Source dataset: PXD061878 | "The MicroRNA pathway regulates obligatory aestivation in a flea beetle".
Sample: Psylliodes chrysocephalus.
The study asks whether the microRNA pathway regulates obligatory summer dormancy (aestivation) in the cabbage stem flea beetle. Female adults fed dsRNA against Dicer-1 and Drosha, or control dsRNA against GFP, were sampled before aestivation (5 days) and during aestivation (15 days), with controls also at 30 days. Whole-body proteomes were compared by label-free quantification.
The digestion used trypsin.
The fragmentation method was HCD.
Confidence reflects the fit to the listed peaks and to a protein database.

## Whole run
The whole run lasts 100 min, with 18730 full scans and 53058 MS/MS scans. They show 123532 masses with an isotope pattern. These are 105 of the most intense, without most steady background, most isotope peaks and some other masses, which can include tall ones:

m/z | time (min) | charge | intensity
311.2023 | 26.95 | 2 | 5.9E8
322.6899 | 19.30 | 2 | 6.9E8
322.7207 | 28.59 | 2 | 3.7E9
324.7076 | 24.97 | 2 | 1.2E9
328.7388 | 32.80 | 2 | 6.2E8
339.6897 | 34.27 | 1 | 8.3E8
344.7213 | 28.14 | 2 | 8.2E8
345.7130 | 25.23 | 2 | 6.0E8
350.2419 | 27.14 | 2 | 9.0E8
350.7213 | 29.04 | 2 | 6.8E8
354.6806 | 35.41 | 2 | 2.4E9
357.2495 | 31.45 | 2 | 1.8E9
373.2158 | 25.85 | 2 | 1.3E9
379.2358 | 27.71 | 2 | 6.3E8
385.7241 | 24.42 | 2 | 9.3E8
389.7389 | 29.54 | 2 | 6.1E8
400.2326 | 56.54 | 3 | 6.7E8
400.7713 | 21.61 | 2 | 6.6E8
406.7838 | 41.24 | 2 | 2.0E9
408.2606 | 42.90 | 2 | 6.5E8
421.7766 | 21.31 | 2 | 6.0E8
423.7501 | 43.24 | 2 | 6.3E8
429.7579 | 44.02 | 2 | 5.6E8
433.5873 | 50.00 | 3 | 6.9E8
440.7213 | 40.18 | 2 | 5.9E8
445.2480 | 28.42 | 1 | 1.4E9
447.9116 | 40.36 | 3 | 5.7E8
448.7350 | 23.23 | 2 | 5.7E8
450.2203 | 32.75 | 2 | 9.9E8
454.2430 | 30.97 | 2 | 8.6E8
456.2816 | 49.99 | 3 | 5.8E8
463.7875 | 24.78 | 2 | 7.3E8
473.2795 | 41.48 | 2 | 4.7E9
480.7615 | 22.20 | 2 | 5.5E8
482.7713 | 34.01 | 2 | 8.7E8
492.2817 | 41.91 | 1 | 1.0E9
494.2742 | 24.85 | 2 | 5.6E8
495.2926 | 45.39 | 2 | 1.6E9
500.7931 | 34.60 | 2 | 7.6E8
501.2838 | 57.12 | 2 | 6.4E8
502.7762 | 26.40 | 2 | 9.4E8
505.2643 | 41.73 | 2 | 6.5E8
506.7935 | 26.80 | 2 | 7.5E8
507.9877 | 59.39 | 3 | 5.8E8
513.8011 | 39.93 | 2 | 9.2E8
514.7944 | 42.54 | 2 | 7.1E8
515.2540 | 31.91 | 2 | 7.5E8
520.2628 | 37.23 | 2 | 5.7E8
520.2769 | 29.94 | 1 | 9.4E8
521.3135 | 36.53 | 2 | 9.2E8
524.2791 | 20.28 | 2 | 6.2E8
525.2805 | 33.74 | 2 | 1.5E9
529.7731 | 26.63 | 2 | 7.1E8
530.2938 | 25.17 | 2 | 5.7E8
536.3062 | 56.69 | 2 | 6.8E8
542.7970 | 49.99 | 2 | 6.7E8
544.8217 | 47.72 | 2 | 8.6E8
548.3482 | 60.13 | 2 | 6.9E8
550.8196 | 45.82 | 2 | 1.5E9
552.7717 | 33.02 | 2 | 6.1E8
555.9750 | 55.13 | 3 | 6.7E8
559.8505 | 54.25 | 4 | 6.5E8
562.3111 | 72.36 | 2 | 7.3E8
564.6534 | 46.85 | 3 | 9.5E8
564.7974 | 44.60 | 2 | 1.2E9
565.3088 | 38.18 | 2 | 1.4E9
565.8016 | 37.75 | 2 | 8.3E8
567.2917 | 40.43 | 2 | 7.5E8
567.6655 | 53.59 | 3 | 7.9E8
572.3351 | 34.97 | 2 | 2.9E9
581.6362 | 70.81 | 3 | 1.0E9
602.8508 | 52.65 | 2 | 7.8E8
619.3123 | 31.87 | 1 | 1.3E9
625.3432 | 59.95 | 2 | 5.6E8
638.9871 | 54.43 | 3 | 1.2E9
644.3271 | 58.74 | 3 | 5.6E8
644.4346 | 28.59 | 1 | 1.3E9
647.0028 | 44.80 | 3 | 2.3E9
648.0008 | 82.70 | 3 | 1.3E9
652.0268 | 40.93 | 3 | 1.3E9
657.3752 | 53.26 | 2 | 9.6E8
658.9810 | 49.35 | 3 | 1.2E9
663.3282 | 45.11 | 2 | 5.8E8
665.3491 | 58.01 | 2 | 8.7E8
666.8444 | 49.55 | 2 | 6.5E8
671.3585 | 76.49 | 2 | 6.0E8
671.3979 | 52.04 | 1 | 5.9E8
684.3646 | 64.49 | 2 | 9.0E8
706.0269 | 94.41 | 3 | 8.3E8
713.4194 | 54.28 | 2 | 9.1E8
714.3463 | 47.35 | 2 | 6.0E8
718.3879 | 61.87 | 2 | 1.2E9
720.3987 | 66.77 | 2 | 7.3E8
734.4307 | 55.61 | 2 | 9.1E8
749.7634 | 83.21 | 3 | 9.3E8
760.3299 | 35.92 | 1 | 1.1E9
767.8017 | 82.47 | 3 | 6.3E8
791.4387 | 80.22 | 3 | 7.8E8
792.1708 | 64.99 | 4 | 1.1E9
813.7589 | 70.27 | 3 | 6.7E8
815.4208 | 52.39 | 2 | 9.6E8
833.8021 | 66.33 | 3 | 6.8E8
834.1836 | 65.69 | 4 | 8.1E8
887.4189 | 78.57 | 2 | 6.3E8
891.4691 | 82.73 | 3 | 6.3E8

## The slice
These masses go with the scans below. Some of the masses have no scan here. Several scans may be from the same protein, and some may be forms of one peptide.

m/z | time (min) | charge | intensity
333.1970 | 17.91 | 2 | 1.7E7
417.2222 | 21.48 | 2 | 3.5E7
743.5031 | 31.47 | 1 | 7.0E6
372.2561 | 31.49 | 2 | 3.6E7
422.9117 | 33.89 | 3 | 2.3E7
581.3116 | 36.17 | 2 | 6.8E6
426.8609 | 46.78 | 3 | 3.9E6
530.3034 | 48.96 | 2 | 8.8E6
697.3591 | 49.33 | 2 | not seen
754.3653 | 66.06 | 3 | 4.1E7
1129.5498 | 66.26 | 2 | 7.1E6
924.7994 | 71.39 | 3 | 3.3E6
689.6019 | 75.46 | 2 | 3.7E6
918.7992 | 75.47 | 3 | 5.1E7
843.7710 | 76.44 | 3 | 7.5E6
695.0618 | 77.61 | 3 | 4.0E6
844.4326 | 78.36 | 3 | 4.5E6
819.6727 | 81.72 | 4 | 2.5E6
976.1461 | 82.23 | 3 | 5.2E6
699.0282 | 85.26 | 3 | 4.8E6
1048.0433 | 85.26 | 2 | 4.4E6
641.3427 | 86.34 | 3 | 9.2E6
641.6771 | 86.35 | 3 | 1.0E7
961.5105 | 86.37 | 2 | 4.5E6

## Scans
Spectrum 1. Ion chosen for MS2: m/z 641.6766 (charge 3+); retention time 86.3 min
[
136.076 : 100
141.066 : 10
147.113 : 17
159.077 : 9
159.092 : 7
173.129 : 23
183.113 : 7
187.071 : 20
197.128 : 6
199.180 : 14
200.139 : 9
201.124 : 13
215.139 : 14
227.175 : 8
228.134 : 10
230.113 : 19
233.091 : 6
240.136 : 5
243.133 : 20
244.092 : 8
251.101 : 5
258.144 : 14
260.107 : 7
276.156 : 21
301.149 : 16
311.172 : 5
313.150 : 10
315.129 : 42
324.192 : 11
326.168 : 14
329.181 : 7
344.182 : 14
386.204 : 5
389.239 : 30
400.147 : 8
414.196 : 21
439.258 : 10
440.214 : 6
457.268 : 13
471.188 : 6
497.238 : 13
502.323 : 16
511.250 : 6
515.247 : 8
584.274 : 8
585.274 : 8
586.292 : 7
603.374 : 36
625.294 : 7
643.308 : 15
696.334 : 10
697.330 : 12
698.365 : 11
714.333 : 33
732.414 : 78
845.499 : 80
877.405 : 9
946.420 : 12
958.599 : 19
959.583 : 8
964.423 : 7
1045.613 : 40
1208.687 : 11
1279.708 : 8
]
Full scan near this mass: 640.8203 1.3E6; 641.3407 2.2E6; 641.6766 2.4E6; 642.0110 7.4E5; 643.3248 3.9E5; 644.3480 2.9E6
Candidate: ADQVTQAYSLLETLLEK via the M+1 peak
Certainty: high, 99%
From: Glutathione S-transferase (PSYICH_LOCUS7265, A0A9P0CW63)
Assignments:
- 147.11: y1
- 276.16: y2
- 389.24: y3
- 502.32: y4
- 603.37: y5
- 732.41: y6
- 845.50: y7
- 1045.61: y9
- 1208.69: y10
- 1279.71: y11
- 187.07: b2
- 315.13: b3
- 414.20: b4
- 515.25: b5
- 643.31: b6
- 714.33: b7
- 877.41: b8
- 258.14: y2-H2O
- 497.24: b5-H2O
- 625.29: b6-H2O
- 696.33: b7-H2O
- 946.42: b9-H2O
- 159.08: a2
- 386.20: a4
- 173.13: int. VT-CO
- 183.11: int. VT-H2O
- 197.13: int. TL-H2O
- 199.18: int. LL-CO
- 200.14: int. QV-CO
- 201.12: int. VT
- 215.14: int. TL
- 227.18: int. LL
- 228.13: int. QV
- 230.11: int. TQ
- 233.09: int. YS-H2O
- 243.13: int. LE
- 244.09: int. DQ
- 251.10: int. YS
- 301.15: int. TQA
- 311.17: int. QVT-H2O
- 326.17: int. LET-H2O
- 329.18: int. QVT
- 344.18: int. LET
- 457.27: int. LLET
- 136.08: immonium Y

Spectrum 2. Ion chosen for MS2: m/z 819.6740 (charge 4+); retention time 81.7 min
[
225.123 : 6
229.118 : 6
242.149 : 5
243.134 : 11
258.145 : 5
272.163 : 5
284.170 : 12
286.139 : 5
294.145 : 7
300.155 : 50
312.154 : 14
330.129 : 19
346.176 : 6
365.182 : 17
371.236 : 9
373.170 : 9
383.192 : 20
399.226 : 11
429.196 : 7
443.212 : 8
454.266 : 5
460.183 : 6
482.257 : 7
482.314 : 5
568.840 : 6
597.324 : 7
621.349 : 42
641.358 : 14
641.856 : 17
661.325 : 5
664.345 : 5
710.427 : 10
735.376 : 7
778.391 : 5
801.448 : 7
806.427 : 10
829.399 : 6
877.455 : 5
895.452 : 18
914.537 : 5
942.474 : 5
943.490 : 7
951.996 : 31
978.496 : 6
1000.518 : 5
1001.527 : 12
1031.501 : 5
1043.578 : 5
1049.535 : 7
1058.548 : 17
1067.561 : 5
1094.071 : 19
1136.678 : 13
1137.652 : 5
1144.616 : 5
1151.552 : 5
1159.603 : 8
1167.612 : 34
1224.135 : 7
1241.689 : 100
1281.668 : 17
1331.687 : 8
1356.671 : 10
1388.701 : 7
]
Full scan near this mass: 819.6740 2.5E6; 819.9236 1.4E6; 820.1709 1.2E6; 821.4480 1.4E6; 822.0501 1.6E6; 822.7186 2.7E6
Candidate: ELSAVDVDIFANVITNDKYTDELLDVVHK
Certainty: high, 99%
From: 28S ribosomal protein S27, mitochondrial (PSYICH_LOCUS6437, A0A9P0CN46)
Assignments:
- 284.17: y2
- 482.31: y4
- 597.32: y5
- 710.43: y6
- 1067.56: y9
- 1331.69: y11
- 895.45: y15(2+)
- 952.00: y16(2+)
- 1001.53: y17(2+)
- 1058.55: y18(2+)
- 1094.07: y19(2+)
- 1167.61: y20(2+)
- 1224.14: y21(2+)
- 1281.67: y22(2+)
- 1388.70: y24(2+)
- 1049.54: y28(3+)
- 243.13: b2
- 829.40: b8
- 942.47: b9
- 943.49: y16-NH3(2+)
- 225.12: b2-H2O
- 312.15: b3-H2O
- 383.19: b4-H2O
- 482.26: b5-H2O
- 1356.67: b13-NH3
- 258.15: int. SAV
- 272.16: int. LSA
- 286.14: int. AVD
- 330.13: int. DVD
- 373.17: int. SAVD
- 429.20: int. VDVD
- 443.21: int. DVDI

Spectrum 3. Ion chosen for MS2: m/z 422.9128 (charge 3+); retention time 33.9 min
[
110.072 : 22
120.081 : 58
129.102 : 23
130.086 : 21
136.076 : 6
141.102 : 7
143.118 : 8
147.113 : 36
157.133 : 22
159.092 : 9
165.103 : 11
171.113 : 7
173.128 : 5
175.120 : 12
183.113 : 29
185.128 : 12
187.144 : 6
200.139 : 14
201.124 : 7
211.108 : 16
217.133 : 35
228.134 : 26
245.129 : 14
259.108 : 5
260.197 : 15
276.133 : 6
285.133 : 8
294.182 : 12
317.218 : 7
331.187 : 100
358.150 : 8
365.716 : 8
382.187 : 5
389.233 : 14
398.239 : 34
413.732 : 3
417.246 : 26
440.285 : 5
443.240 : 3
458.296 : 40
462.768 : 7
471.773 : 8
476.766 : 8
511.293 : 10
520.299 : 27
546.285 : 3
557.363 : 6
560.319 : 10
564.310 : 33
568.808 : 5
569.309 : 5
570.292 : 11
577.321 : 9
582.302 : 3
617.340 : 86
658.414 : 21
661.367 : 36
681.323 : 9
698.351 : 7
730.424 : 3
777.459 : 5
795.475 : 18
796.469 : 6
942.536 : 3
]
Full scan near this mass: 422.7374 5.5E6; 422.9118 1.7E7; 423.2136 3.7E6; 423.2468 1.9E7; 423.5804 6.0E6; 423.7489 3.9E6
Candidate: INPFHTVPTLK
Certainty: high, 99%
From: Glutathione S-transferase (PSYICH_LOCUS7265, A0A9P0CW63)
Assignments:
- 147.11: y1
- 260.20: y2
- 458.30: y4
- 557.36: y5
- 658.41: y6
- 795.48: y7
- 398.24: y7(2+)
- 942.54: y8
- 471.77: y8(2+)
- 520.30: y9(2+)
- 577.32: y10(2+)
- 228.13: b2
- 129.10: y1-H2O
- 130.09: y1-NH3
- 440.29: y4-H2O
- 777.46: y7-H2O
- 389.23: y7-H2O(2+)
- 462.77: y8-H2O(2+)
- 511.29: y9-H2O(2+)
- 568.81: y10-NH3(2+)
- 211.11: b2-NH3
- 200.14: a2
- 173.13: int. TV-CO
- 183.11: int. TV-H2O
- 201.12: int. TV
- 217.13: int. PF-CO
- 245.13: int. PF
- 285.13: int. FH
- 382.19: int. PFH
- 582.30: int. PFHTV
- 110.07: immonium H
- 120.08: immonium F
- 569.31: y10-NH3(2+) M+1

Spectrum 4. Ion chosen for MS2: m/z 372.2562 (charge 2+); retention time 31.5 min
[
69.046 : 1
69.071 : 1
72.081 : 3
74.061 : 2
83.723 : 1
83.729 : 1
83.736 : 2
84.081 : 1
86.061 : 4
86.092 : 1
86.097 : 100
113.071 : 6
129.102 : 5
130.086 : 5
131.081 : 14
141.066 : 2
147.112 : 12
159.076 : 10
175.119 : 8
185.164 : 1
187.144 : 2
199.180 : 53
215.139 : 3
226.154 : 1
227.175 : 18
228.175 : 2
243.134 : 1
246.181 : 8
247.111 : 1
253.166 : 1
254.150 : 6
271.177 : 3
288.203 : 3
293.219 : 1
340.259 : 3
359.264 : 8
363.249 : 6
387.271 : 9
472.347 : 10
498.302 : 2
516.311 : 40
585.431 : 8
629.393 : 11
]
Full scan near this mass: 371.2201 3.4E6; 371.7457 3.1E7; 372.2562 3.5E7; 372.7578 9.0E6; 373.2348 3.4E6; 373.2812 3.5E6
Candidate: GTLLLVK
Certainty: fairly high, 90%
From: Glutathione S-transferase (PSYICH_LOCUS7265, A0A9P0CW63)
Assignments:
- 147.11: y1
- 246.18: y2
- 359.26: y3
- 472.35: y4
- 585.43: y5
- 293.22: y5(2+)
- 159.08: b2
- 129.10: y1-H2O
- 130.09: y1-NH3
- 141.07: b2-H2O
- 254.15: b3-H2O
- 131.08: a2
- 363.25: parent-H2O(2+)
- 187.14: int. TL-CO
- 199.18: int. LL-CO
- 215.14: int. TL
- 227.18: int. LL
- 340.26: int. LLL
- 72.08: immonium V
- 74.06: immonium T
- 84.08: immonium K-NH3
- 86.10: immonium L/I

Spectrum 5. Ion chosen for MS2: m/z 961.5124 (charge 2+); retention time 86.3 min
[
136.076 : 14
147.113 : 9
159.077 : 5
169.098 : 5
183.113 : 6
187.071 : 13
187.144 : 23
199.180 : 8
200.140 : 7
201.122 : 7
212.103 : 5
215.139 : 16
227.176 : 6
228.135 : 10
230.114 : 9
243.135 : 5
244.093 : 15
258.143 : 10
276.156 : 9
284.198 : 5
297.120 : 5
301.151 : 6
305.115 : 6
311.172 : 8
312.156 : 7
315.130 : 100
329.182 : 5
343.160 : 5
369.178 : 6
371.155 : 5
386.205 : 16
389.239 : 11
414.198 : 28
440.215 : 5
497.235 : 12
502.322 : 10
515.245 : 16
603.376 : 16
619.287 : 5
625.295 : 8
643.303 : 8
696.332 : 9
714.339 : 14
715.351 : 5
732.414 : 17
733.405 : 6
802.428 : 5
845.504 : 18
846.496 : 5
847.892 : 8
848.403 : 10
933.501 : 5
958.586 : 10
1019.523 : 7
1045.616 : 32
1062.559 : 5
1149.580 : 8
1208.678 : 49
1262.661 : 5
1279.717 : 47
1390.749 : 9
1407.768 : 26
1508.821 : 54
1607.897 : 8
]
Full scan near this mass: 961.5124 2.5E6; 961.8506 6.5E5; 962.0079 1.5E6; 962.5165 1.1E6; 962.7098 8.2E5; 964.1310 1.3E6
Candidate: ADQVTQAYSLLETLLEK
Certainty: high, 99%
From: Glutathione S-transferase (PSYICH_LOCUS7265, A0A9P0CW63)
Assignments:
- 147.11: y1
- 276.16: y2
- 389.24: y3
- 502.32: y4
- 603.38: y5
- 732.41: y6
- 845.50: y7
- 958.59: y8
- 1045.62: y9
- 1208.68: y10
- 1279.72: y11
- 1407.77: y12
- 1508.82: y13
- 1607.90: y14
- 187.07: b2
- 315.13: b3
- 414.20: b4
- 515.25: b5
- 643.30: b6
- 714.34: b7
- 258.14: y2-H2O
- 1390.75: y12-NH3
- 297.12: b3-H2O
- 497.24: b5-H2O
- 625.30: b6-H2O
- 696.33: b7-H2O
- 159.08: a2
- 386.21: a4
- 183.11: int. VT-H2O
- 187.14: int. TL-CO
- 199.18: int. LL-CO
- 200.14: int. QV-CO
- 201.12: int. VT
- 212.10: int. TQ-H2O
- 215.14: int. TL
- 227.18: int. LL
- 228.14: int. QV
- 230.11: int. TQ
- 243.14: int. LE
- 244.09: int. DQ
- 301.15: int. TQA
- 311.17: int. QVT-H2O
- 329.18: int. QVT
- 343.16: int. DQV
- 136.08: immonium Y

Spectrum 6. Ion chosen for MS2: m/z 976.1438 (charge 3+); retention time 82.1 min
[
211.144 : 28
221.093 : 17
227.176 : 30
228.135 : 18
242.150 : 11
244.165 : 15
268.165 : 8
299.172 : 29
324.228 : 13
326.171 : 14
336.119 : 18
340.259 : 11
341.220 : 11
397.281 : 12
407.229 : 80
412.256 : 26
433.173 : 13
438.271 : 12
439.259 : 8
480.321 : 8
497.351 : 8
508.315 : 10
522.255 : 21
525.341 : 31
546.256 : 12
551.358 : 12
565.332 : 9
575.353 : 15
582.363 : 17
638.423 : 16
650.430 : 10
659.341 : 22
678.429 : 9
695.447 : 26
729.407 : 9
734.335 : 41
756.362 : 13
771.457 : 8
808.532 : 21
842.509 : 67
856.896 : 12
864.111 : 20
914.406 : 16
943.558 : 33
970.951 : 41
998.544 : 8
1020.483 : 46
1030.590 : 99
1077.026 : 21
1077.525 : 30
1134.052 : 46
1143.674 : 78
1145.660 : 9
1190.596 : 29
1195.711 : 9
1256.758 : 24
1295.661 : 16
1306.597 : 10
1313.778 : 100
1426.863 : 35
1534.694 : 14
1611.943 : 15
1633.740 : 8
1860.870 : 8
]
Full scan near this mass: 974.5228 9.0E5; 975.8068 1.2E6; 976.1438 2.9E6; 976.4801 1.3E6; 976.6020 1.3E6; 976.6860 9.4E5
Candidate: GYDPLLNLVLDNTSEYLRDPDDPYK via the M+1 peak
Certainty: high, 99%
From: U6 snRNA-associated Sm-like protein LSm7 (PSYICH_LOCUS12576, A0A9P0D6D2)
Assignments:
- 407.23: y3
- 522.26: y4
- 734.34: y6
- 856.90: y14(2+)
- 914.41: y15(2+)
- 970.95: y16(2+)
- 1020.48: y17(2+)
- 1077.03: y18(2+)
- 1134.05: y19(2+)
- 1190.60: y20(2+)
- 1295.66: y22(2+)
- 864.11: y22(3+)
- 221.09: b2
- 336.12: b3
- 433.17: b4
- 546.26: b5
- 659.34: b6
- 756.36: b7-NH3
- 324.23: int. PLL
- 326.17: int. DPL
- 341.22: int. LLN
- 438.27: int. PLLN
- 439.26: int. DPLL
- 551.36: int. PLLNL
- 1077.53: y18(2+) M+1

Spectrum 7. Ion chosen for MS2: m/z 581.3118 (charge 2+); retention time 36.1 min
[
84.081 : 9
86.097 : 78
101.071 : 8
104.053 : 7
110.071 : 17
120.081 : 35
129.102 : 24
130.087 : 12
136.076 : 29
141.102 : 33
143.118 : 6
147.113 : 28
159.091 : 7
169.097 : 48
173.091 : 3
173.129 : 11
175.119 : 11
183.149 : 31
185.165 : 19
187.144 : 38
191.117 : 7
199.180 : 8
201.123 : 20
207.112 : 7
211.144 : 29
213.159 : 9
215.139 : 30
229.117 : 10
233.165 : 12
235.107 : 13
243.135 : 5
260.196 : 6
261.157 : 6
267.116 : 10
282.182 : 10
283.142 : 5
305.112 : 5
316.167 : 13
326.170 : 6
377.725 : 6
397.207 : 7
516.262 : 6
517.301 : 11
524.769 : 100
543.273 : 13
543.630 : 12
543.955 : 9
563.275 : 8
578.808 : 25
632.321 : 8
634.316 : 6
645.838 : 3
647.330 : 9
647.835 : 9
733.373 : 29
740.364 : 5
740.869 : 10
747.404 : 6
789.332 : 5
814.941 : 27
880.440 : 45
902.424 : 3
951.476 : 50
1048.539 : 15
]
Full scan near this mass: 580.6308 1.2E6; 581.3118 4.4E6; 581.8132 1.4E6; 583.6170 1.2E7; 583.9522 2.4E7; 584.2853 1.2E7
Candidate: LPAFTDEQIK
Certainty: high, 99%
From: Beta-glucosidase (PSYICH_LOCUS1320, A0A9P0CGW8)
Assignments:
- 147.11: y1
- 260.20: y2
- 517.30: y4
- 632.32: y5
- 733.37: y6
- 880.44: y7
- 951.48: y8
- 1048.54: y9
- 524.77: y9(2+)
- 211.14: b2
- 282.18: b3
- 902.42: b8
- 129.10: y1-H2O
- 130.09: y1-NH3
- 516.26: y9-NH3(2+)
- 183.15: a2
- 141.10: int. PA-CO
- 169.10: int. PA
- 316.17: int. PAF
- 84.08: immonium K-NH3
- 86.10: immonium L/I
- 101.07: immonium Q
- 120.08: immonium F

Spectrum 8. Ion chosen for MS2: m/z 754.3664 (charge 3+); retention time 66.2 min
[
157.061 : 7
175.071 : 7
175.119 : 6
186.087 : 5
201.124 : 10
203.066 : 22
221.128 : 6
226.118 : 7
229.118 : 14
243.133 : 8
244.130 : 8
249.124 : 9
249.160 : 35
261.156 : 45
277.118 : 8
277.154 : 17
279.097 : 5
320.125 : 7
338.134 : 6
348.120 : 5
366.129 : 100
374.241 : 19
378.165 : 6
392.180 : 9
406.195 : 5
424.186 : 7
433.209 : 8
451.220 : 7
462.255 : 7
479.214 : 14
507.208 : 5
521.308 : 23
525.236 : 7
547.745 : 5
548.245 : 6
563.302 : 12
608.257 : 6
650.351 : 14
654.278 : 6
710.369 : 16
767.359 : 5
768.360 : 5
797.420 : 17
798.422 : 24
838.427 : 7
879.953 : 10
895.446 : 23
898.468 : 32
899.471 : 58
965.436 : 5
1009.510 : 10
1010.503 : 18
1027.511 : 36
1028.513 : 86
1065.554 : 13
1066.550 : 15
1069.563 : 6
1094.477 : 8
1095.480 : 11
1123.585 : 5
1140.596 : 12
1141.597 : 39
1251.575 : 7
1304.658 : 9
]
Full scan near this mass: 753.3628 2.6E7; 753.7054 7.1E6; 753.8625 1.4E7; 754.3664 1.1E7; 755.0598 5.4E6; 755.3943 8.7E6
Candidate: LPYYQEGNEVGLGQFTGMVR via the M+3 peak
Certainty: medium, 65%
Also possible: LPYYQEGN(+0.98)EVGLGQFTGMVR via the M+2 peak (very low, 15%); LPYYQ(+0.98)EGNEVGLGQFTGMVR via the M+2 peak (very low, 5%)
A deamidated peptide is hard to tell from a heavier isotope of the unmodified one.
From: Glutathione S-transferase (PSYICH_LOCUS7265, A0A9P0CW63)
Assignments for the first candidate:
- 175.12: y1
- 462.26: y4
- 563.30: y5
- 710.37: y6
- 838.43: y7
- 895.45: y8
- 1065.55: y10
- 965.44: b8
- 1094.48: b9
- 1066.55: y10 M+1
- 1095.48: b9 M+1

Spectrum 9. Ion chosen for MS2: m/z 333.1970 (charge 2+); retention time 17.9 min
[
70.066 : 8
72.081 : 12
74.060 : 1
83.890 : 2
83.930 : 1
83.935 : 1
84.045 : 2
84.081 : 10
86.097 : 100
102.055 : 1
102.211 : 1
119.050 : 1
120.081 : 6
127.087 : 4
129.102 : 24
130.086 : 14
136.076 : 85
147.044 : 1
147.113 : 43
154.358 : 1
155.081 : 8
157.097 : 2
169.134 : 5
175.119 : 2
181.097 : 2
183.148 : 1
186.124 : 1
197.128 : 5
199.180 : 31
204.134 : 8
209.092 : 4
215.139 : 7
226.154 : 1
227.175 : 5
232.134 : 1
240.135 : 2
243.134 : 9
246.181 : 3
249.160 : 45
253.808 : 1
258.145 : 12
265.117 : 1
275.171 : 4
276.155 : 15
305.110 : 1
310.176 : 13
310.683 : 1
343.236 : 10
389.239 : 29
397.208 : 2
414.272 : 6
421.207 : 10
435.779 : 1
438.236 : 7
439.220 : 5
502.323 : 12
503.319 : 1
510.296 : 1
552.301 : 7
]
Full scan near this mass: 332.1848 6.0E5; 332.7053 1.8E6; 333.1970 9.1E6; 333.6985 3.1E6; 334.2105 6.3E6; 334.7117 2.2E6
Candidate: none found

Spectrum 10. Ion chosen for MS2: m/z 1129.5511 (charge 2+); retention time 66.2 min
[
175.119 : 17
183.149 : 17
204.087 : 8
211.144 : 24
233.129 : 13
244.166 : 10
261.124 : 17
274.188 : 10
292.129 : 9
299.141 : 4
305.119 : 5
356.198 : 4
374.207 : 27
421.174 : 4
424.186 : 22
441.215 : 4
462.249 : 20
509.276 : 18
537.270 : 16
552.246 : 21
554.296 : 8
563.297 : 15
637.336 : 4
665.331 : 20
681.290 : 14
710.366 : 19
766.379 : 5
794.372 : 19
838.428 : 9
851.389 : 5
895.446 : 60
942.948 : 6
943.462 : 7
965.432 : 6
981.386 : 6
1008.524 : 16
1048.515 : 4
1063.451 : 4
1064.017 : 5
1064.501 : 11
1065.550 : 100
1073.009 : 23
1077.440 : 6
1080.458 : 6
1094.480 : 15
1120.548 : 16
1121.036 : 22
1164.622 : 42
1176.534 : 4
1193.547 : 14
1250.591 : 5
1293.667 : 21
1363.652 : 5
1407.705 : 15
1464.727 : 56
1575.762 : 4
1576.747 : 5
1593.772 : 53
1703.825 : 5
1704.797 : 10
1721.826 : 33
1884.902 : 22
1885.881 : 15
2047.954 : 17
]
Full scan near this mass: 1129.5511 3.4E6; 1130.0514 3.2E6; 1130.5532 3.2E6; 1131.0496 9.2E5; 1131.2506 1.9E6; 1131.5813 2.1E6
Candidate: LPYYQEGNEVGLGQFTGMVR
Certainty: high, 99%
From: Glutathione S-transferase (PSYICH_LOCUS7265, A0A9P0CW63)
Assignments:
- 175.12: y1
- 274.19: y2
- 462.25: y4
- 563.30: y5
- 710.37: y6
- 838.43: y7
- 895.45: y8
- 1008.52: y9
- 1065.55: y10
- 1164.62: y11
- 1293.67: y12
- 1407.71: y13
- 1464.73: y14
- 1593.77: y15
- 1721.83: y16
- 1884.90: y17
- 942.95: y17(2+)
- 2047.95: y18
- 1073.01: y19(2+)
- 211.14: b2
- 374.21: b3
- 537.27: b4
- 665.33: b5
- 794.37: b6
- 851.39: b7
- 965.43: b8
- 1094.48: b9
- 1193.55: b10
- 1363.65: b12
- 1575.76: y15-H2O
- 1576.75: y15-NH3
- 1703.83: y16-H2O
- 1704.80: y16-NH3
- 1064.50: y19-NH3(2+)
- 356.20: b3-H2O
- 183.15: a2
- 509.28: a4
- 637.34: a5
- 766.38: a6
- 1120.55: parent-H2O(2+)
- 1121.04: parent-NH3(2+)
- 233.13: int. PY-CO
- 261.12: int. PY
- 292.13: int. YQ
- 421.17: int. YQE
- 424.19: int. PYY
- 552.25: int. PYYQ
- 681.29: int. PYYQE

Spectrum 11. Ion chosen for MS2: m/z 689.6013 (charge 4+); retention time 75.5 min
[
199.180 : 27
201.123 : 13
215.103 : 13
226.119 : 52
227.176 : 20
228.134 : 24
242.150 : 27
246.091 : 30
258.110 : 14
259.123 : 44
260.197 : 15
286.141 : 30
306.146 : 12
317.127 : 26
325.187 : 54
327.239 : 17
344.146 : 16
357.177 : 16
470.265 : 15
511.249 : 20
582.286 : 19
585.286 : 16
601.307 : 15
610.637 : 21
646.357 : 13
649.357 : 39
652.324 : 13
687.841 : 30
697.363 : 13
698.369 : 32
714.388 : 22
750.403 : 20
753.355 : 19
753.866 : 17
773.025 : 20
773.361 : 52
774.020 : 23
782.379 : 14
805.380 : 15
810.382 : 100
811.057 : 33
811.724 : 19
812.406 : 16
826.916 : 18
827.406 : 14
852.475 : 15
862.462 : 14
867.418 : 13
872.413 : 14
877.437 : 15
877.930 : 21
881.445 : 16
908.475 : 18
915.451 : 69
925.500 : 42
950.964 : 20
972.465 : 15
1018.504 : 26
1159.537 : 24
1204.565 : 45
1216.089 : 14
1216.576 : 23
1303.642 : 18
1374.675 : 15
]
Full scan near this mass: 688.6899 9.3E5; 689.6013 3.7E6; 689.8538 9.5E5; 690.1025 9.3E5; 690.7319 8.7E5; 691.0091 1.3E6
Candidate: ALGIDVELNPINMAVGEHMTPEYLK via the M+1 peak
Certainty: high, 99%
From: Glutathione S-transferase (PSYICH_LOCUS7265, A0A9P0CW63)
Assignments:
- 260.20: y2
- 649.36: y5
- 750.40: y6
- 881.45: y7
- 1018.50: y8
- 1204.57: y10
- 1303.64: y11
- 652.32: y11(2+)
- 1374.68: y12
- 687.84: y12(2+)
- 753.36: y13(2+)
- 810.38: y14(2+)
- 915.45: y16(2+)
- 610.64: y16(3+)
- 972.47: y17(2+)
- 242.15: b3
- 470.27: b5
- 698.37: b7
- 925.50: b9
- 908.48: b9-NH3
- 215.10: int. DV
- 228.13: int. LN
- 246.09: int. NM
- 286.14: int. GID
- 317.13: int. NMA
- 325.19: int. LNP
- 344.15: int. DVE
- 357.18: int. ELN

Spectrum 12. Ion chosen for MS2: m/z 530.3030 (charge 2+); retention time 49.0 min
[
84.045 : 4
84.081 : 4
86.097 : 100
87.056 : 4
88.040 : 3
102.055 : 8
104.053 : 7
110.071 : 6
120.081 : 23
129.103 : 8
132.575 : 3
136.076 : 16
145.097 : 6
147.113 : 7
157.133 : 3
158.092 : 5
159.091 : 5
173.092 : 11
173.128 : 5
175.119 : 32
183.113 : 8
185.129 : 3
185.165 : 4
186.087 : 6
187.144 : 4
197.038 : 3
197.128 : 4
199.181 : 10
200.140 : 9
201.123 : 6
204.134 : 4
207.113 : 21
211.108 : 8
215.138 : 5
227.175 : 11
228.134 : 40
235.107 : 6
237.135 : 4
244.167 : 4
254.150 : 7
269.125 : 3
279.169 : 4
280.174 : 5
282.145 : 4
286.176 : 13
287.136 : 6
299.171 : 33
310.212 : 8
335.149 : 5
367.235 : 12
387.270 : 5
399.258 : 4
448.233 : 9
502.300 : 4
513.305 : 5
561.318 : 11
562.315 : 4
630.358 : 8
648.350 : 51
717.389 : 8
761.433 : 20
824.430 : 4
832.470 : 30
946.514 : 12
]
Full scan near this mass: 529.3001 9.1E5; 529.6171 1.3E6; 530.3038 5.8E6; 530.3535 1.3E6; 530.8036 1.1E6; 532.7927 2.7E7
Candidate: INALSLIC(+57.02)R
Certainty: high, 99%
From: Serine/threonine-protein phosphatase (PSYICH_LOCUS7956, A0A9P0CVL6)
Assignments:
- 175.12: y1
- 335.15: y2
- 448.23: y3
- 561.32: y4
- 648.35: y5
- 761.43: y6
- 832.47: y7
- 946.51: y8
- 228.13: b2
- 299.17: b3
- 158.09: y1-NH3
- 211.11: b2-NH3
- 282.15: b3-NH3
- 200.14: a2
- 157.13: int. AL-CO
- 173.13: int. LS-CO
- 183.11: int. LS-H2O
- 185.13: int. AL
- 186.09: int. NA
- 199.18: int. LI-CO
- 201.12: int. LS
- 227.18: int. LI
- 86.10: immonium L/I
- 87.06: immonium N

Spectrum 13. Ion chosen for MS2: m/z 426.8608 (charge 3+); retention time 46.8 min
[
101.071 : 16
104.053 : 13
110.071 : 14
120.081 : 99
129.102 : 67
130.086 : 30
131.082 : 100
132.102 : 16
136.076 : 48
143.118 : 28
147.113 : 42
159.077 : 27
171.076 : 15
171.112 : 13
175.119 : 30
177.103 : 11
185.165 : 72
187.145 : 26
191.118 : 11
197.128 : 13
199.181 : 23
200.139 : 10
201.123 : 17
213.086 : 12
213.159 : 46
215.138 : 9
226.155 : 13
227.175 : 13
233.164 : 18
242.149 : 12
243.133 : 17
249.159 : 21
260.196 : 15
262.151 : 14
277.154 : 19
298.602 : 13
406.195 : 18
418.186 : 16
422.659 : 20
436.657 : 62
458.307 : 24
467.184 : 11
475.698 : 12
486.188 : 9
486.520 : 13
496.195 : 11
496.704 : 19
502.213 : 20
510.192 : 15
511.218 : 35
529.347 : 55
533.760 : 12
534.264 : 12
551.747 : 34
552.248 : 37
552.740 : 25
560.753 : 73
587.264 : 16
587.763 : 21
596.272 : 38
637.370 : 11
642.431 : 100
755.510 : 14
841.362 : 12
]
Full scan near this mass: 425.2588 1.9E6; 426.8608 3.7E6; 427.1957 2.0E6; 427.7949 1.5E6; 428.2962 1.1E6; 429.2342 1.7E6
Candidate: KFADENFELK and a calcium ion in place of two protons (+37.947 Da), position not fixed by the fragments
Certainty: very low, 25%
From: Peptidyl-prolyl cis-trans isomerase E (PSYICH_LOCUS8546, A0A9P0GB03), if the peptide is right
Assignments:
- 147.11: y1
- 260.20: y2
- 502.21: y8(2+)
- 510.19: b8(2+)
- 129.10: y1-H2O
- 130.09: y1-NH3
- 436.66: b7-H2O(2+)
- 120.08: immonium F

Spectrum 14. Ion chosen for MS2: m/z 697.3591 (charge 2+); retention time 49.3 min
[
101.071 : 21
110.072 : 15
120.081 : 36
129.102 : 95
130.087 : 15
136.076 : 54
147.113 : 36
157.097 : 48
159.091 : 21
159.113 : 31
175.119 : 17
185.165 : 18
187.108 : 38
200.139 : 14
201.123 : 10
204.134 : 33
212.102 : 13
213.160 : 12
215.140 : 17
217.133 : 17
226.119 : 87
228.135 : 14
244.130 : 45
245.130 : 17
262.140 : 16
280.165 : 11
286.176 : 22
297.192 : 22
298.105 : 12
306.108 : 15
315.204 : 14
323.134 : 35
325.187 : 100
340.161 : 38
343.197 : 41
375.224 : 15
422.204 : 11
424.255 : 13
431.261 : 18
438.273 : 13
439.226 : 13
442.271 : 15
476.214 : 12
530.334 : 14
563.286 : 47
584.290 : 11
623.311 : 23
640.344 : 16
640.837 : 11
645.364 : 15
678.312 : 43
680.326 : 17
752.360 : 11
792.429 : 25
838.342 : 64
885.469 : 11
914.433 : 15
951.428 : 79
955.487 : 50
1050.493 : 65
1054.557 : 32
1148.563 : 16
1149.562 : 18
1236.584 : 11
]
Candidate: NPQVYFDVNIGK
Certainty: high, 99%
From: Peptidyl-prolyl cis-trans isomerase E (PSYICH_LOCUS8546, A0A9P0GB03)
Assignments:
- 147.11: y1
- 204.13: y2
- 431.26: y4
- 530.33: y5
- 645.36: y6
- 792.43: y7
- 955.49: y8
- 1054.56: y9
- 640.34: y11(2+)
- 212.10: b2
- 340.16: b3
- 439.23: b4
- 129.10: y1-H2O
- 130.09: y1-NH3
- 187.11: y2-NH3
- 323.13: b3-NH3
- 422.20: b4-NH3
- 584.29: b5-H2O
- 325.19: int. PQV
- 476.21: int. FDVN
- 101.07: immonium Q
- 120.08: immonium F
- 136.08: immonium Y

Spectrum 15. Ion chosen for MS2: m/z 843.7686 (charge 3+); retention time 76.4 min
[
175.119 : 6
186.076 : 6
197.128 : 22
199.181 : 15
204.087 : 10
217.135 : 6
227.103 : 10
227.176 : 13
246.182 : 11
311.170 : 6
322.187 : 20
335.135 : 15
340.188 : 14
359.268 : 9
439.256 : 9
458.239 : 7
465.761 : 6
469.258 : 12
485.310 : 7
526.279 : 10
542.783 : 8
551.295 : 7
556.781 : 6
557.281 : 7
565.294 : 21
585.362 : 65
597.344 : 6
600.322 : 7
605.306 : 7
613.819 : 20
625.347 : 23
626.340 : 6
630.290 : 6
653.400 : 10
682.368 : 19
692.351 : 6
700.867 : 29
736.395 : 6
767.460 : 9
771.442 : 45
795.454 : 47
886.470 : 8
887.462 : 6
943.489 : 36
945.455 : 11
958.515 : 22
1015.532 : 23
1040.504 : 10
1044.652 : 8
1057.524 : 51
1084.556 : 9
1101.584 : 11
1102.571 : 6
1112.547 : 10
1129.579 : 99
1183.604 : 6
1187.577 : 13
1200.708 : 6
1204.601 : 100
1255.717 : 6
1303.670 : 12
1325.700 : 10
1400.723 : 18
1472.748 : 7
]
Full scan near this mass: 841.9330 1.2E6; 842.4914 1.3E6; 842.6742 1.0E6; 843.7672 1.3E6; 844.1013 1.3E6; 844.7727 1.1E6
Candidate: ALHFGVGLYGNPVFNGDWPELVK
Certainty: high, 99%
From: Beta-glucosidase (PSYICH_LOCUS1320, A0A9P0CGW8)
Assignments:
- 246.18: y2
- 359.27: y3
- 585.36: y5
- 771.44: y6
- 886.47: y7
- 943.49: y8
- 1057.52: y9
- 1204.60: y10
- 1303.67: y11
- 1400.72: y12
- 700.87: y12(2+)
- 322.19: b3
- 469.26: b4
- 526.28: b5
- 625.35: b6
- 682.37: b7
- 795.45: b8
- 958.52: b9
- 1015.53: b10
- 1129.58: b11
- 565.29: b11(2+)
- 613.82: b12(2+)
- 1325.70: b13
- 1040.50: y9-NH3
- 1187.58: y10-NH3
- 692.35: y12-NH3(2+)
- 1112.55: b11-NH3
- 556.78: b11-NH3(2+)
- 605.31: b12-NH3(2+)
- 767.46: a8
- 1101.58: a11
- 197.13: int. PV
- 227.10: int. PE
- 311.17: int. NPV
- 335.14: int. YGN
- 340.19: int. PEL
- 439.26: int. PELV
- 458.24: int. NPVF
- 630.29: int. PVFNGD
- 557.28: b11-NH3(2+) M+1

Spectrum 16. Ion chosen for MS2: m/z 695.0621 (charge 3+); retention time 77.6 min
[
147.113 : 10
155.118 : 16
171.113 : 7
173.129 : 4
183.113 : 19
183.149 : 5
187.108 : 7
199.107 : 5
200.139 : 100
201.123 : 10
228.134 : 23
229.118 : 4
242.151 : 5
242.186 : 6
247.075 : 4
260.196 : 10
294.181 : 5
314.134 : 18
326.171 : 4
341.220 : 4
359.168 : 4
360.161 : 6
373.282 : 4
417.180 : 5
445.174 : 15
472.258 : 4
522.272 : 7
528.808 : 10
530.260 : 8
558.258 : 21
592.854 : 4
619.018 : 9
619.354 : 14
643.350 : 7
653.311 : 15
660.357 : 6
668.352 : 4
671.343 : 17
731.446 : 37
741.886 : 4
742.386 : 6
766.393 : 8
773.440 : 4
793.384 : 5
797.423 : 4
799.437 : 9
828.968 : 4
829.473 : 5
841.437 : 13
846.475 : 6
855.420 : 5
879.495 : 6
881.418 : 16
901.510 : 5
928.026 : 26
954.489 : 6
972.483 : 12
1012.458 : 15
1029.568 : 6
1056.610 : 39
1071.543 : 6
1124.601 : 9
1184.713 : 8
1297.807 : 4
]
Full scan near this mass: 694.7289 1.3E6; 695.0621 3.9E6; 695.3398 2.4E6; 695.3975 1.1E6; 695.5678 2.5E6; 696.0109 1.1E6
Candidate: NLPTDMLLKPIDPNFLIK via the M+1 peak
Certainty: high, 99%
From: 5'-nucleotidase domain-containing protein 1 (PSYICH_LOCUS10380, A0A9P0D000)
Assignments:
- 147.11: y1
- 260.20: y2
- 373.28: y3
- 731.45: y6
- 846.48: y7
- 1056.61: y9
- 528.81: y9(2+)
- 1184.71: y10
- 592.85: y10(2+)
- 828.97: y14(2+)
- 879.50: y15(2+)
- 928.03: y16(2+)
- 619.02: y16(3+)
- 228.13: b2
- 242.19: y2-H2O
- 200.14: a2
- 171.11: int. PT-CO
- 199.11: int. PT
- 201.12: int. ID-CO
- 229.12: int. ID
- 247.08: int. DM
- 314.13: int. PTD
- 326.17: int. PID
- 360.16: int. DML
- 445.17: int. PTDM
- 472.26: int. PNFL
- 558.26: int. PTDML
- 671.34: int. PTDMLL
- 619.35: y16(3+) M+1
- 829.47: y14(2+) M+1

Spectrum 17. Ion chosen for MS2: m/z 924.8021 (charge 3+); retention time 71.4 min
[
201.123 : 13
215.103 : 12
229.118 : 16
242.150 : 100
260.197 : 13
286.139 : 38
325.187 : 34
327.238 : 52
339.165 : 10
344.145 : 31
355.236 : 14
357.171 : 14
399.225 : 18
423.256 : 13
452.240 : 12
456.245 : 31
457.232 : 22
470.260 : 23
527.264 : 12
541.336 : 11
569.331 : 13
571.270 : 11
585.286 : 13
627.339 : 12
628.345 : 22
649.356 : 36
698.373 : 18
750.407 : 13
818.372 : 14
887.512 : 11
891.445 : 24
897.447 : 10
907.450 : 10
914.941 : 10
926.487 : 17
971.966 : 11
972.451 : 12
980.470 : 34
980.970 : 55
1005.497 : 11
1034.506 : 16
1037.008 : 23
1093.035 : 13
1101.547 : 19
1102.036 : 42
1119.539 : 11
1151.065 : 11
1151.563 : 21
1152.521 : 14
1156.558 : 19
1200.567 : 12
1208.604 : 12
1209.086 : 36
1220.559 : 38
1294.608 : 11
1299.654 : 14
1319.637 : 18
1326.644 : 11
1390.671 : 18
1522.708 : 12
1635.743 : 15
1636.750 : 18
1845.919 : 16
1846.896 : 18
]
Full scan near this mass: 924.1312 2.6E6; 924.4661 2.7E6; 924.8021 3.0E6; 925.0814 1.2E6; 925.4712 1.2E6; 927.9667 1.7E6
Candidate: ALGIDVELNPINMAVGEHM(+15.99)TPEYLK via the M+2 peak
Certainty: fairly high, 95%
Also possible: ALGIDVELN(+0.98)PINMAVGEHM(+15.99)TPEYLK via the M+1 peak (very low, 5%)
A deamidated peptide is hard to tell from a heavier isotope of the unmodified one.
From: Glutathione S-transferase (PSYICH_LOCUS7265, A0A9P0CW63)
Assignments for the first candidate:
- 260.20: y2
- 423.26: y3
- 649.36: y5
- 325.19: y5(2+)
- 750.41: y6
- 897.45: y7
- 1034.51: y8
- 1220.56: y10
- 1319.64: y11
- 1390.67: y12
- 1635.74: y14
- 818.37: y14(2+)
- 1845.92: y16
- 980.47: y17(2+)
- 1037.01: y18(2+)
- 1101.55: y19(2+)
- 1151.07: y20(2+)
- 242.15: b3
- 355.24: b4
- 470.26: b5
- 569.33: b6
- 698.37: b7
- 1156.56: y10-CH4SO
- 914.94: y16-NH3(2+)
- 971.97: y17-NH3(2+)
- 1093.04: y19-NH3(2+)
- 327.24: a4
- 541.34: a6
- 201.12: int. ID-CO
- 215.10: int. DV
- 229.12: int. ID
- 286.14: int. GID
- 344.15: int. DVE
- 399.23: int. LGID
- 456.25: int. VELN
- 457.23: int. IDVE
- 527.26: int. PINMA
- 980.97: y17(2+) M+1
- 1151.56: y20(2+) M+1
- 1636.75: y14 M+1

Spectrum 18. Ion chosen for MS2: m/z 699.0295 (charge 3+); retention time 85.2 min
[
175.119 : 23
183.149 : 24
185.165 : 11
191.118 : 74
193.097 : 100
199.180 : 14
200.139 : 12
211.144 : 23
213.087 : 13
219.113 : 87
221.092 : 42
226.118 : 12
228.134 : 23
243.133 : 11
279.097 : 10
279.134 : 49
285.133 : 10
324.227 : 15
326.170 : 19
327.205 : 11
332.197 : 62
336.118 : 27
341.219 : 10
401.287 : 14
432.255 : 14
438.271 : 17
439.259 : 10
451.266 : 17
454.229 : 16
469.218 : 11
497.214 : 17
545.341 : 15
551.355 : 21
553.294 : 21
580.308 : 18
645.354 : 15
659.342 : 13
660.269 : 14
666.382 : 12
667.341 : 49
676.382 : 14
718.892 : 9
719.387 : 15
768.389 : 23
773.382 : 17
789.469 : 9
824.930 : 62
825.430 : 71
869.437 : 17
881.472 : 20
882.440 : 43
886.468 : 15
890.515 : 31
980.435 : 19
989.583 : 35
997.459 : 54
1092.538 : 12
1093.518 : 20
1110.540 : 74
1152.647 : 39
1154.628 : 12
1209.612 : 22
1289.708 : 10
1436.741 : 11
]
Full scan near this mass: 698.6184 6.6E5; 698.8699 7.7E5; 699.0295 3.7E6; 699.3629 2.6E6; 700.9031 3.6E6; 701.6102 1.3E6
Candidate: GYDPLLNLVLDNTSEYLR
Certainty: high, 99%
From: U6 snRNA-associated Sm-like protein LSm7 (PSYICH_LOCUS12576, A0A9P0D6D2)
Assignments:
- 175.12: y1
- 451.27: y3
- 580.31: y4
- 667.34: y5
- 768.39: y6
- 882.44: y7
- 997.46: y8
- 1110.54: y9
- 1209.61: y10
- 1436.74: y12
- 221.09: b2
- 336.12: b3
- 659.34: b6
- 773.38: b7
- 886.47: b8
- 980.44: y8-NH3
- 1092.54: y9-H2O
- 1093.52: y9-NH3
- 869.44: b8-NH3
- 193.10: a2
- 324.23: int. PLL
- 326.17: int. DPL
- 327.21: int. NLV
- 341.22: int. LLN
- 438.27: int. PLLN
- 439.26: int. DPLL
- 551.36: int. PLLNL

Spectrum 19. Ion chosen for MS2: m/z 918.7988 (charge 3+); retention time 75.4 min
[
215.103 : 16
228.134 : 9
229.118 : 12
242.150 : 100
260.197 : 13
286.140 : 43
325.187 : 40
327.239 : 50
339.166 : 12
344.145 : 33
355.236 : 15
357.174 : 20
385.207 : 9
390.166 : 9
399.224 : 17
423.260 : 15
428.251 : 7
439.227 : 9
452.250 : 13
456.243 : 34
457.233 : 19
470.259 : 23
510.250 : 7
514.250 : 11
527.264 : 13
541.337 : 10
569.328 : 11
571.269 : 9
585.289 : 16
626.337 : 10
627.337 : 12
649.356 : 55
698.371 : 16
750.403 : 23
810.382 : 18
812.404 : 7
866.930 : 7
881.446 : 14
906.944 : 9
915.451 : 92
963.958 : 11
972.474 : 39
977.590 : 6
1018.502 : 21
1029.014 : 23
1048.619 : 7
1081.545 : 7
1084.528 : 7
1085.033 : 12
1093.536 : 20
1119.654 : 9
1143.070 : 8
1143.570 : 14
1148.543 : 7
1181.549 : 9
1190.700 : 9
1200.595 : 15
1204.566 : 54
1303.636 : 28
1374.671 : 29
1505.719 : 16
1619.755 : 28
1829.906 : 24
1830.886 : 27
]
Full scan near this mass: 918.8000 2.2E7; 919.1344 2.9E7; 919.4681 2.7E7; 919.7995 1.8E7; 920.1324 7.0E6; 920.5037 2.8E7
Candidate: ALGIDVELNPINMAVGEHMTPEYLK
Certainty: high, 99%
From: Glutathione S-transferase (PSYICH_LOCUS7265, A0A9P0CW63)
Assignments:
- 260.20: y2
- 423.26: y3
- 649.36: y5
- 750.40: y6
- 881.45: y7
- 1018.50: y8
- 1204.57: y10
- 1303.64: y11
- 1374.67: y12
- 1505.72: y13
- 1619.76: y14
- 810.38: y14(2+)
- 866.93: y15(2+)
- 1829.91: y16
- 915.45: y16(2+)
- 972.47: y17(2+)
- 1029.01: y18(2+)
- 1093.54: y19(2+)
- 1143.07: y20(2+)
- 242.15: b3
- 355.24: b4
- 470.26: b5
- 569.33: b6
- 698.37: b7
- 906.94: y16-NH3(2+)
- 963.96: y17-NH3(2+)
- 1084.53: y19-H2O(2+)
- 452.25: b5-H2O
- 327.24: a4
- 541.34: a6
- 215.10: int. DV
- 228.13: int. LN
- 229.12: int. ID
- 286.14: int. GID
- 325.19: int. LNP
- 344.15: int. DVE
- 385.21: int. GIDV
- 390.17: int. PEY
- 399.22: int. LGID
- 439.23: int. NPIN
- 456.24: int. VELN
- 527.26: int. PINMA
- 626.34: int. PINMAV
- 1085.03: y19-H2O(2+) M+1
- 1143.57: y20(2+) M+1

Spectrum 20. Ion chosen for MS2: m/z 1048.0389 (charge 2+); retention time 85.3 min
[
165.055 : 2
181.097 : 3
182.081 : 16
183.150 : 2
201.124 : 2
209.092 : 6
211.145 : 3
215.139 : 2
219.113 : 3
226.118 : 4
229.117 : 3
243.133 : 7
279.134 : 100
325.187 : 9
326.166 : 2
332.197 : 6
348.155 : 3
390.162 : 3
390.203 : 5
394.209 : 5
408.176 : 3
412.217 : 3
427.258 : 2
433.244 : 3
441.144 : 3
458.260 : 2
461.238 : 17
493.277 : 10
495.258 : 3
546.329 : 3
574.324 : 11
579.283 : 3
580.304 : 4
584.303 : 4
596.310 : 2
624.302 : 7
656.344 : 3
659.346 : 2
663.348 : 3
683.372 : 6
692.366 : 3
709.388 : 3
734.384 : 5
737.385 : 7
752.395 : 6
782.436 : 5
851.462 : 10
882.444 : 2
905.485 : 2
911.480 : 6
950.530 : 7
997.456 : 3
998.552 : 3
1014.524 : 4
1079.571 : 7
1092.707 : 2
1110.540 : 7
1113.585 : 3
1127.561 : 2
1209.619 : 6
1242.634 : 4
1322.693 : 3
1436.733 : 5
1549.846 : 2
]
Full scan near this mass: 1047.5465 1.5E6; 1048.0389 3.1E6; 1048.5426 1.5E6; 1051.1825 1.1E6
The same neutral mass as scan 18, at another charge and at about the same time. Shared peaks include scan 18's b6, y4, y7, y8, y9, y10 and y12.
Candidate: GYDPLLNLVLDNTSEYLR
Certainty: fairly high, 90%
From: U6 snRNA-associated Sm-like protein LSm7 (PSYICH_LOCUS12576, A0A9P0D6D2)
Assignments:
- 580.30: y4
- 882.44: y7
- 997.46: y8
- 1110.54: y9
- 1209.62: y10
- 1322.69: y11
- 1436.73: y12
- 1549.85: y13
- 659.35: b6
- 596.31: y10-H2O(2+)

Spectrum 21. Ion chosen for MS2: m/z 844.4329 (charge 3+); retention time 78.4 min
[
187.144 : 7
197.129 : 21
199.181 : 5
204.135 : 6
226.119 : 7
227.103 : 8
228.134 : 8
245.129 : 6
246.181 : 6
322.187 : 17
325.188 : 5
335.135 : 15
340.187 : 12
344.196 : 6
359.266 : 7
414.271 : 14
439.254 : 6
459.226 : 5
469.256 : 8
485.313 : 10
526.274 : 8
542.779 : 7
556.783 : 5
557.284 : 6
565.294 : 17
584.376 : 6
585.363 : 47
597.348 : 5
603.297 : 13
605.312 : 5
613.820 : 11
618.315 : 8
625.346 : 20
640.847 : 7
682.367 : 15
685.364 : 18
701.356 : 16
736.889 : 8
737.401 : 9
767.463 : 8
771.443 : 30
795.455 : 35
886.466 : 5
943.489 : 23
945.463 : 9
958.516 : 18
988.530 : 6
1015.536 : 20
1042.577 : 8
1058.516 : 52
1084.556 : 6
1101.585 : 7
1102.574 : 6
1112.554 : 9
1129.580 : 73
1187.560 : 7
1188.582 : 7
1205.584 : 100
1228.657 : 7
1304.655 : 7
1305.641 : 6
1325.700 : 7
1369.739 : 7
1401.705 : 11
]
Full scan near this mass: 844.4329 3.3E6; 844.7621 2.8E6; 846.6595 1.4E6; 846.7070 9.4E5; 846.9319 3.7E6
Candidate: ALHFGVGLYGNPVFN(+0.98)GDWPELVK via the M+1 peak
Certainty: fairly high, 90%
From: Beta-glucosidase (PSYICH_LOCUS1320, A0A9P0CGW8)
Assignments:
- 246.18: y2
- 359.27: y3
- 585.36: y5
- 771.44: y6
- 886.47: y7
- 943.49: y8
- 1058.52: y9
- 1205.58: y10
- 603.30: y10(2+)
- 1304.66: y11
- 1401.71: y12
- 701.36: y12(2+)
- 322.19: b3
- 469.26: b4
- 526.27: b5
- 625.35: b6
- 682.37: b7
- 795.46: b8
- 958.52: b9
- 1015.54: b10
- 1129.58: b11
- 565.29: b11(2+)
- 613.82: b12(2+)
- 1325.70: b13
- 736.89: b14(2+)
- 1112.55: b11-NH3
- 556.78: b11-NH3(2+)
- 605.31: b12-NH3(2+)
- 597.35: a6
- 1101.59: a11
- 197.13: int. PV
- 227.10: int. PE
- 335.14: int. YGN
- 340.19: int. PEL
- 344.20: int. PVF
- 439.25: int. PELV
- 459.23: int. PVFN(+0.98)
- 557.28: b11-NH3(2+) M+1

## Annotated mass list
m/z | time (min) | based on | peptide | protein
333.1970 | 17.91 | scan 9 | unlabelled | -
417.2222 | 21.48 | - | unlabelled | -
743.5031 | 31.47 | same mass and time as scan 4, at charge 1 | GTLLLVK | Glutathione S-transferase (A0A9P0CW63)
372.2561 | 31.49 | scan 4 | GTLLLVK | Glutathione S-transferase (A0A9P0CW63)
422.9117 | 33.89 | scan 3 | INPFHTVPTLK | Glutathione S-transferase (A0A9P0CW63)
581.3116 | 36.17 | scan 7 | LPAFTDEQIK | Beta-glucosidase (A0A9P0CGW8)
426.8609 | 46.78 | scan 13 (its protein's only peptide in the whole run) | KFADENFELK with a calcium ion in place of two protons (+37.947 Da); the site is not settled (only a guess) | Peptidyl-prolyl cis-trans isomerase E (A0A9P0GB03), if the peptide is right (rests on one peptide)
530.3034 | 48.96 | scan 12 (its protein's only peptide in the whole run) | INALSLIC(+57.02)R | Serine/threonine-protein phosphatase (A0A9P0CVL6) (rests on one peptide)
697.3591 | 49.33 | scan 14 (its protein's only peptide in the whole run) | NPQVYFDVNIGK | Peptidyl-prolyl cis-trans isomerase E (A0A9P0GB03) (rests on one peptide)
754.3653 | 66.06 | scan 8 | LPYYQEGNEVGLGQFTGMVR via the M+3 peak (uncertain) | Glutathione S-transferase (A0A9P0CW63)
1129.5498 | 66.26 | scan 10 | LPYYQEGNEVGLGQFTGMVR | Glutathione S-transferase (A0A9P0CW63)
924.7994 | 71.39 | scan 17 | ALGIDVELNPINMAVGEHM(+15.99)TPEYLK via the M+2 peak | Glutathione S-transferase (A0A9P0CW63)
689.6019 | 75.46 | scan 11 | ALGIDVELNPINMAVGEHMTPEYLK via the M+1 peak | Glutathione S-transferase (A0A9P0CW63)
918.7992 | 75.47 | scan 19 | ALGIDVELNPINMAVGEHMTPEYLK | Glutathione S-transferase (A0A9P0CW63)
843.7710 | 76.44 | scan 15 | ALHFGVGLYGNPVFNGDWPELVK | Beta-glucosidase (A0A9P0CGW8)
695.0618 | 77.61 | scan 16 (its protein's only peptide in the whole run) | NLPTDMLLKPIDPNFLIK via the M+1 peak | 5'-nucleotidase domain-containing protein 1 (A0A9P0D000) (rests on one peptide)
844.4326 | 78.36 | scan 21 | ALHFGVGLYGNPVFN(+0.98)GDWPELVK via the M+1 peak | Beta-glucosidase (A0A9P0CGW8)
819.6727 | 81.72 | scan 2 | ELSAVDVDIFANVITNDKYTDELLDVVHK | 28S ribosomal protein S27, mitochondrial (A0A9P0CN46)
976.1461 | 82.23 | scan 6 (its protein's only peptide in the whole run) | GYDPLLNLVLDNTSEYLRDPDDPYK via the M+1 peak | U6 snRNA-associated Sm-like protein LSm7 (A0A9P0D6D2) (rests on one peptide)
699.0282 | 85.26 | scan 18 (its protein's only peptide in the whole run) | GYDPLLNLVLDNTSEYLR | U6 snRNA-associated Sm-like protein LSm7 (A0A9P0D6D2) (rests on one peptide)
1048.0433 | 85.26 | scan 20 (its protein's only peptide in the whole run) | GYDPLLNLVLDNTSEYLR | U6 snRNA-associated Sm-like protein LSm7 (A0A9P0D6D2) (rests on one peptide)
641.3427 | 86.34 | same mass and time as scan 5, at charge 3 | ADQVTQAYSLLETLLEK | Glutathione S-transferase (A0A9P0CW63)
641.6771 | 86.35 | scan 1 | ADQVTQAYSLLETLLEK via the M+1 peak | Glutathione S-transferase (A0A9P0CW63)
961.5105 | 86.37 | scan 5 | ADQVTQAYSLLETLLEK | Glutathione S-transferase (A0A9P0CW63)

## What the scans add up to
- Scans 1, 3, 4, 5, 8, 10, 11, 17 and 19: 5 peptides of Glutathione S-transferase (PSYICH_LOCUS7265, A0A9P0CW63). These scans cover residues 16-58, 130-146 and 193-212 of its 216 residues.
- Scans 6, 18 and 20: 2 peptides of U6 snRNA-associated Sm-like protein LSm7 (PSYICH_LOCUS12576, A0A9P0D6D2). These scans cover residues 53-77 of its 115 residues.
- Scans 7, 15 and 21: 2 peptides of Beta-glucosidase (PSYICH_LOCUS1320, A0A9P0CGW8). These scans cover residues 266-288 and 305-314 of its 493 residues.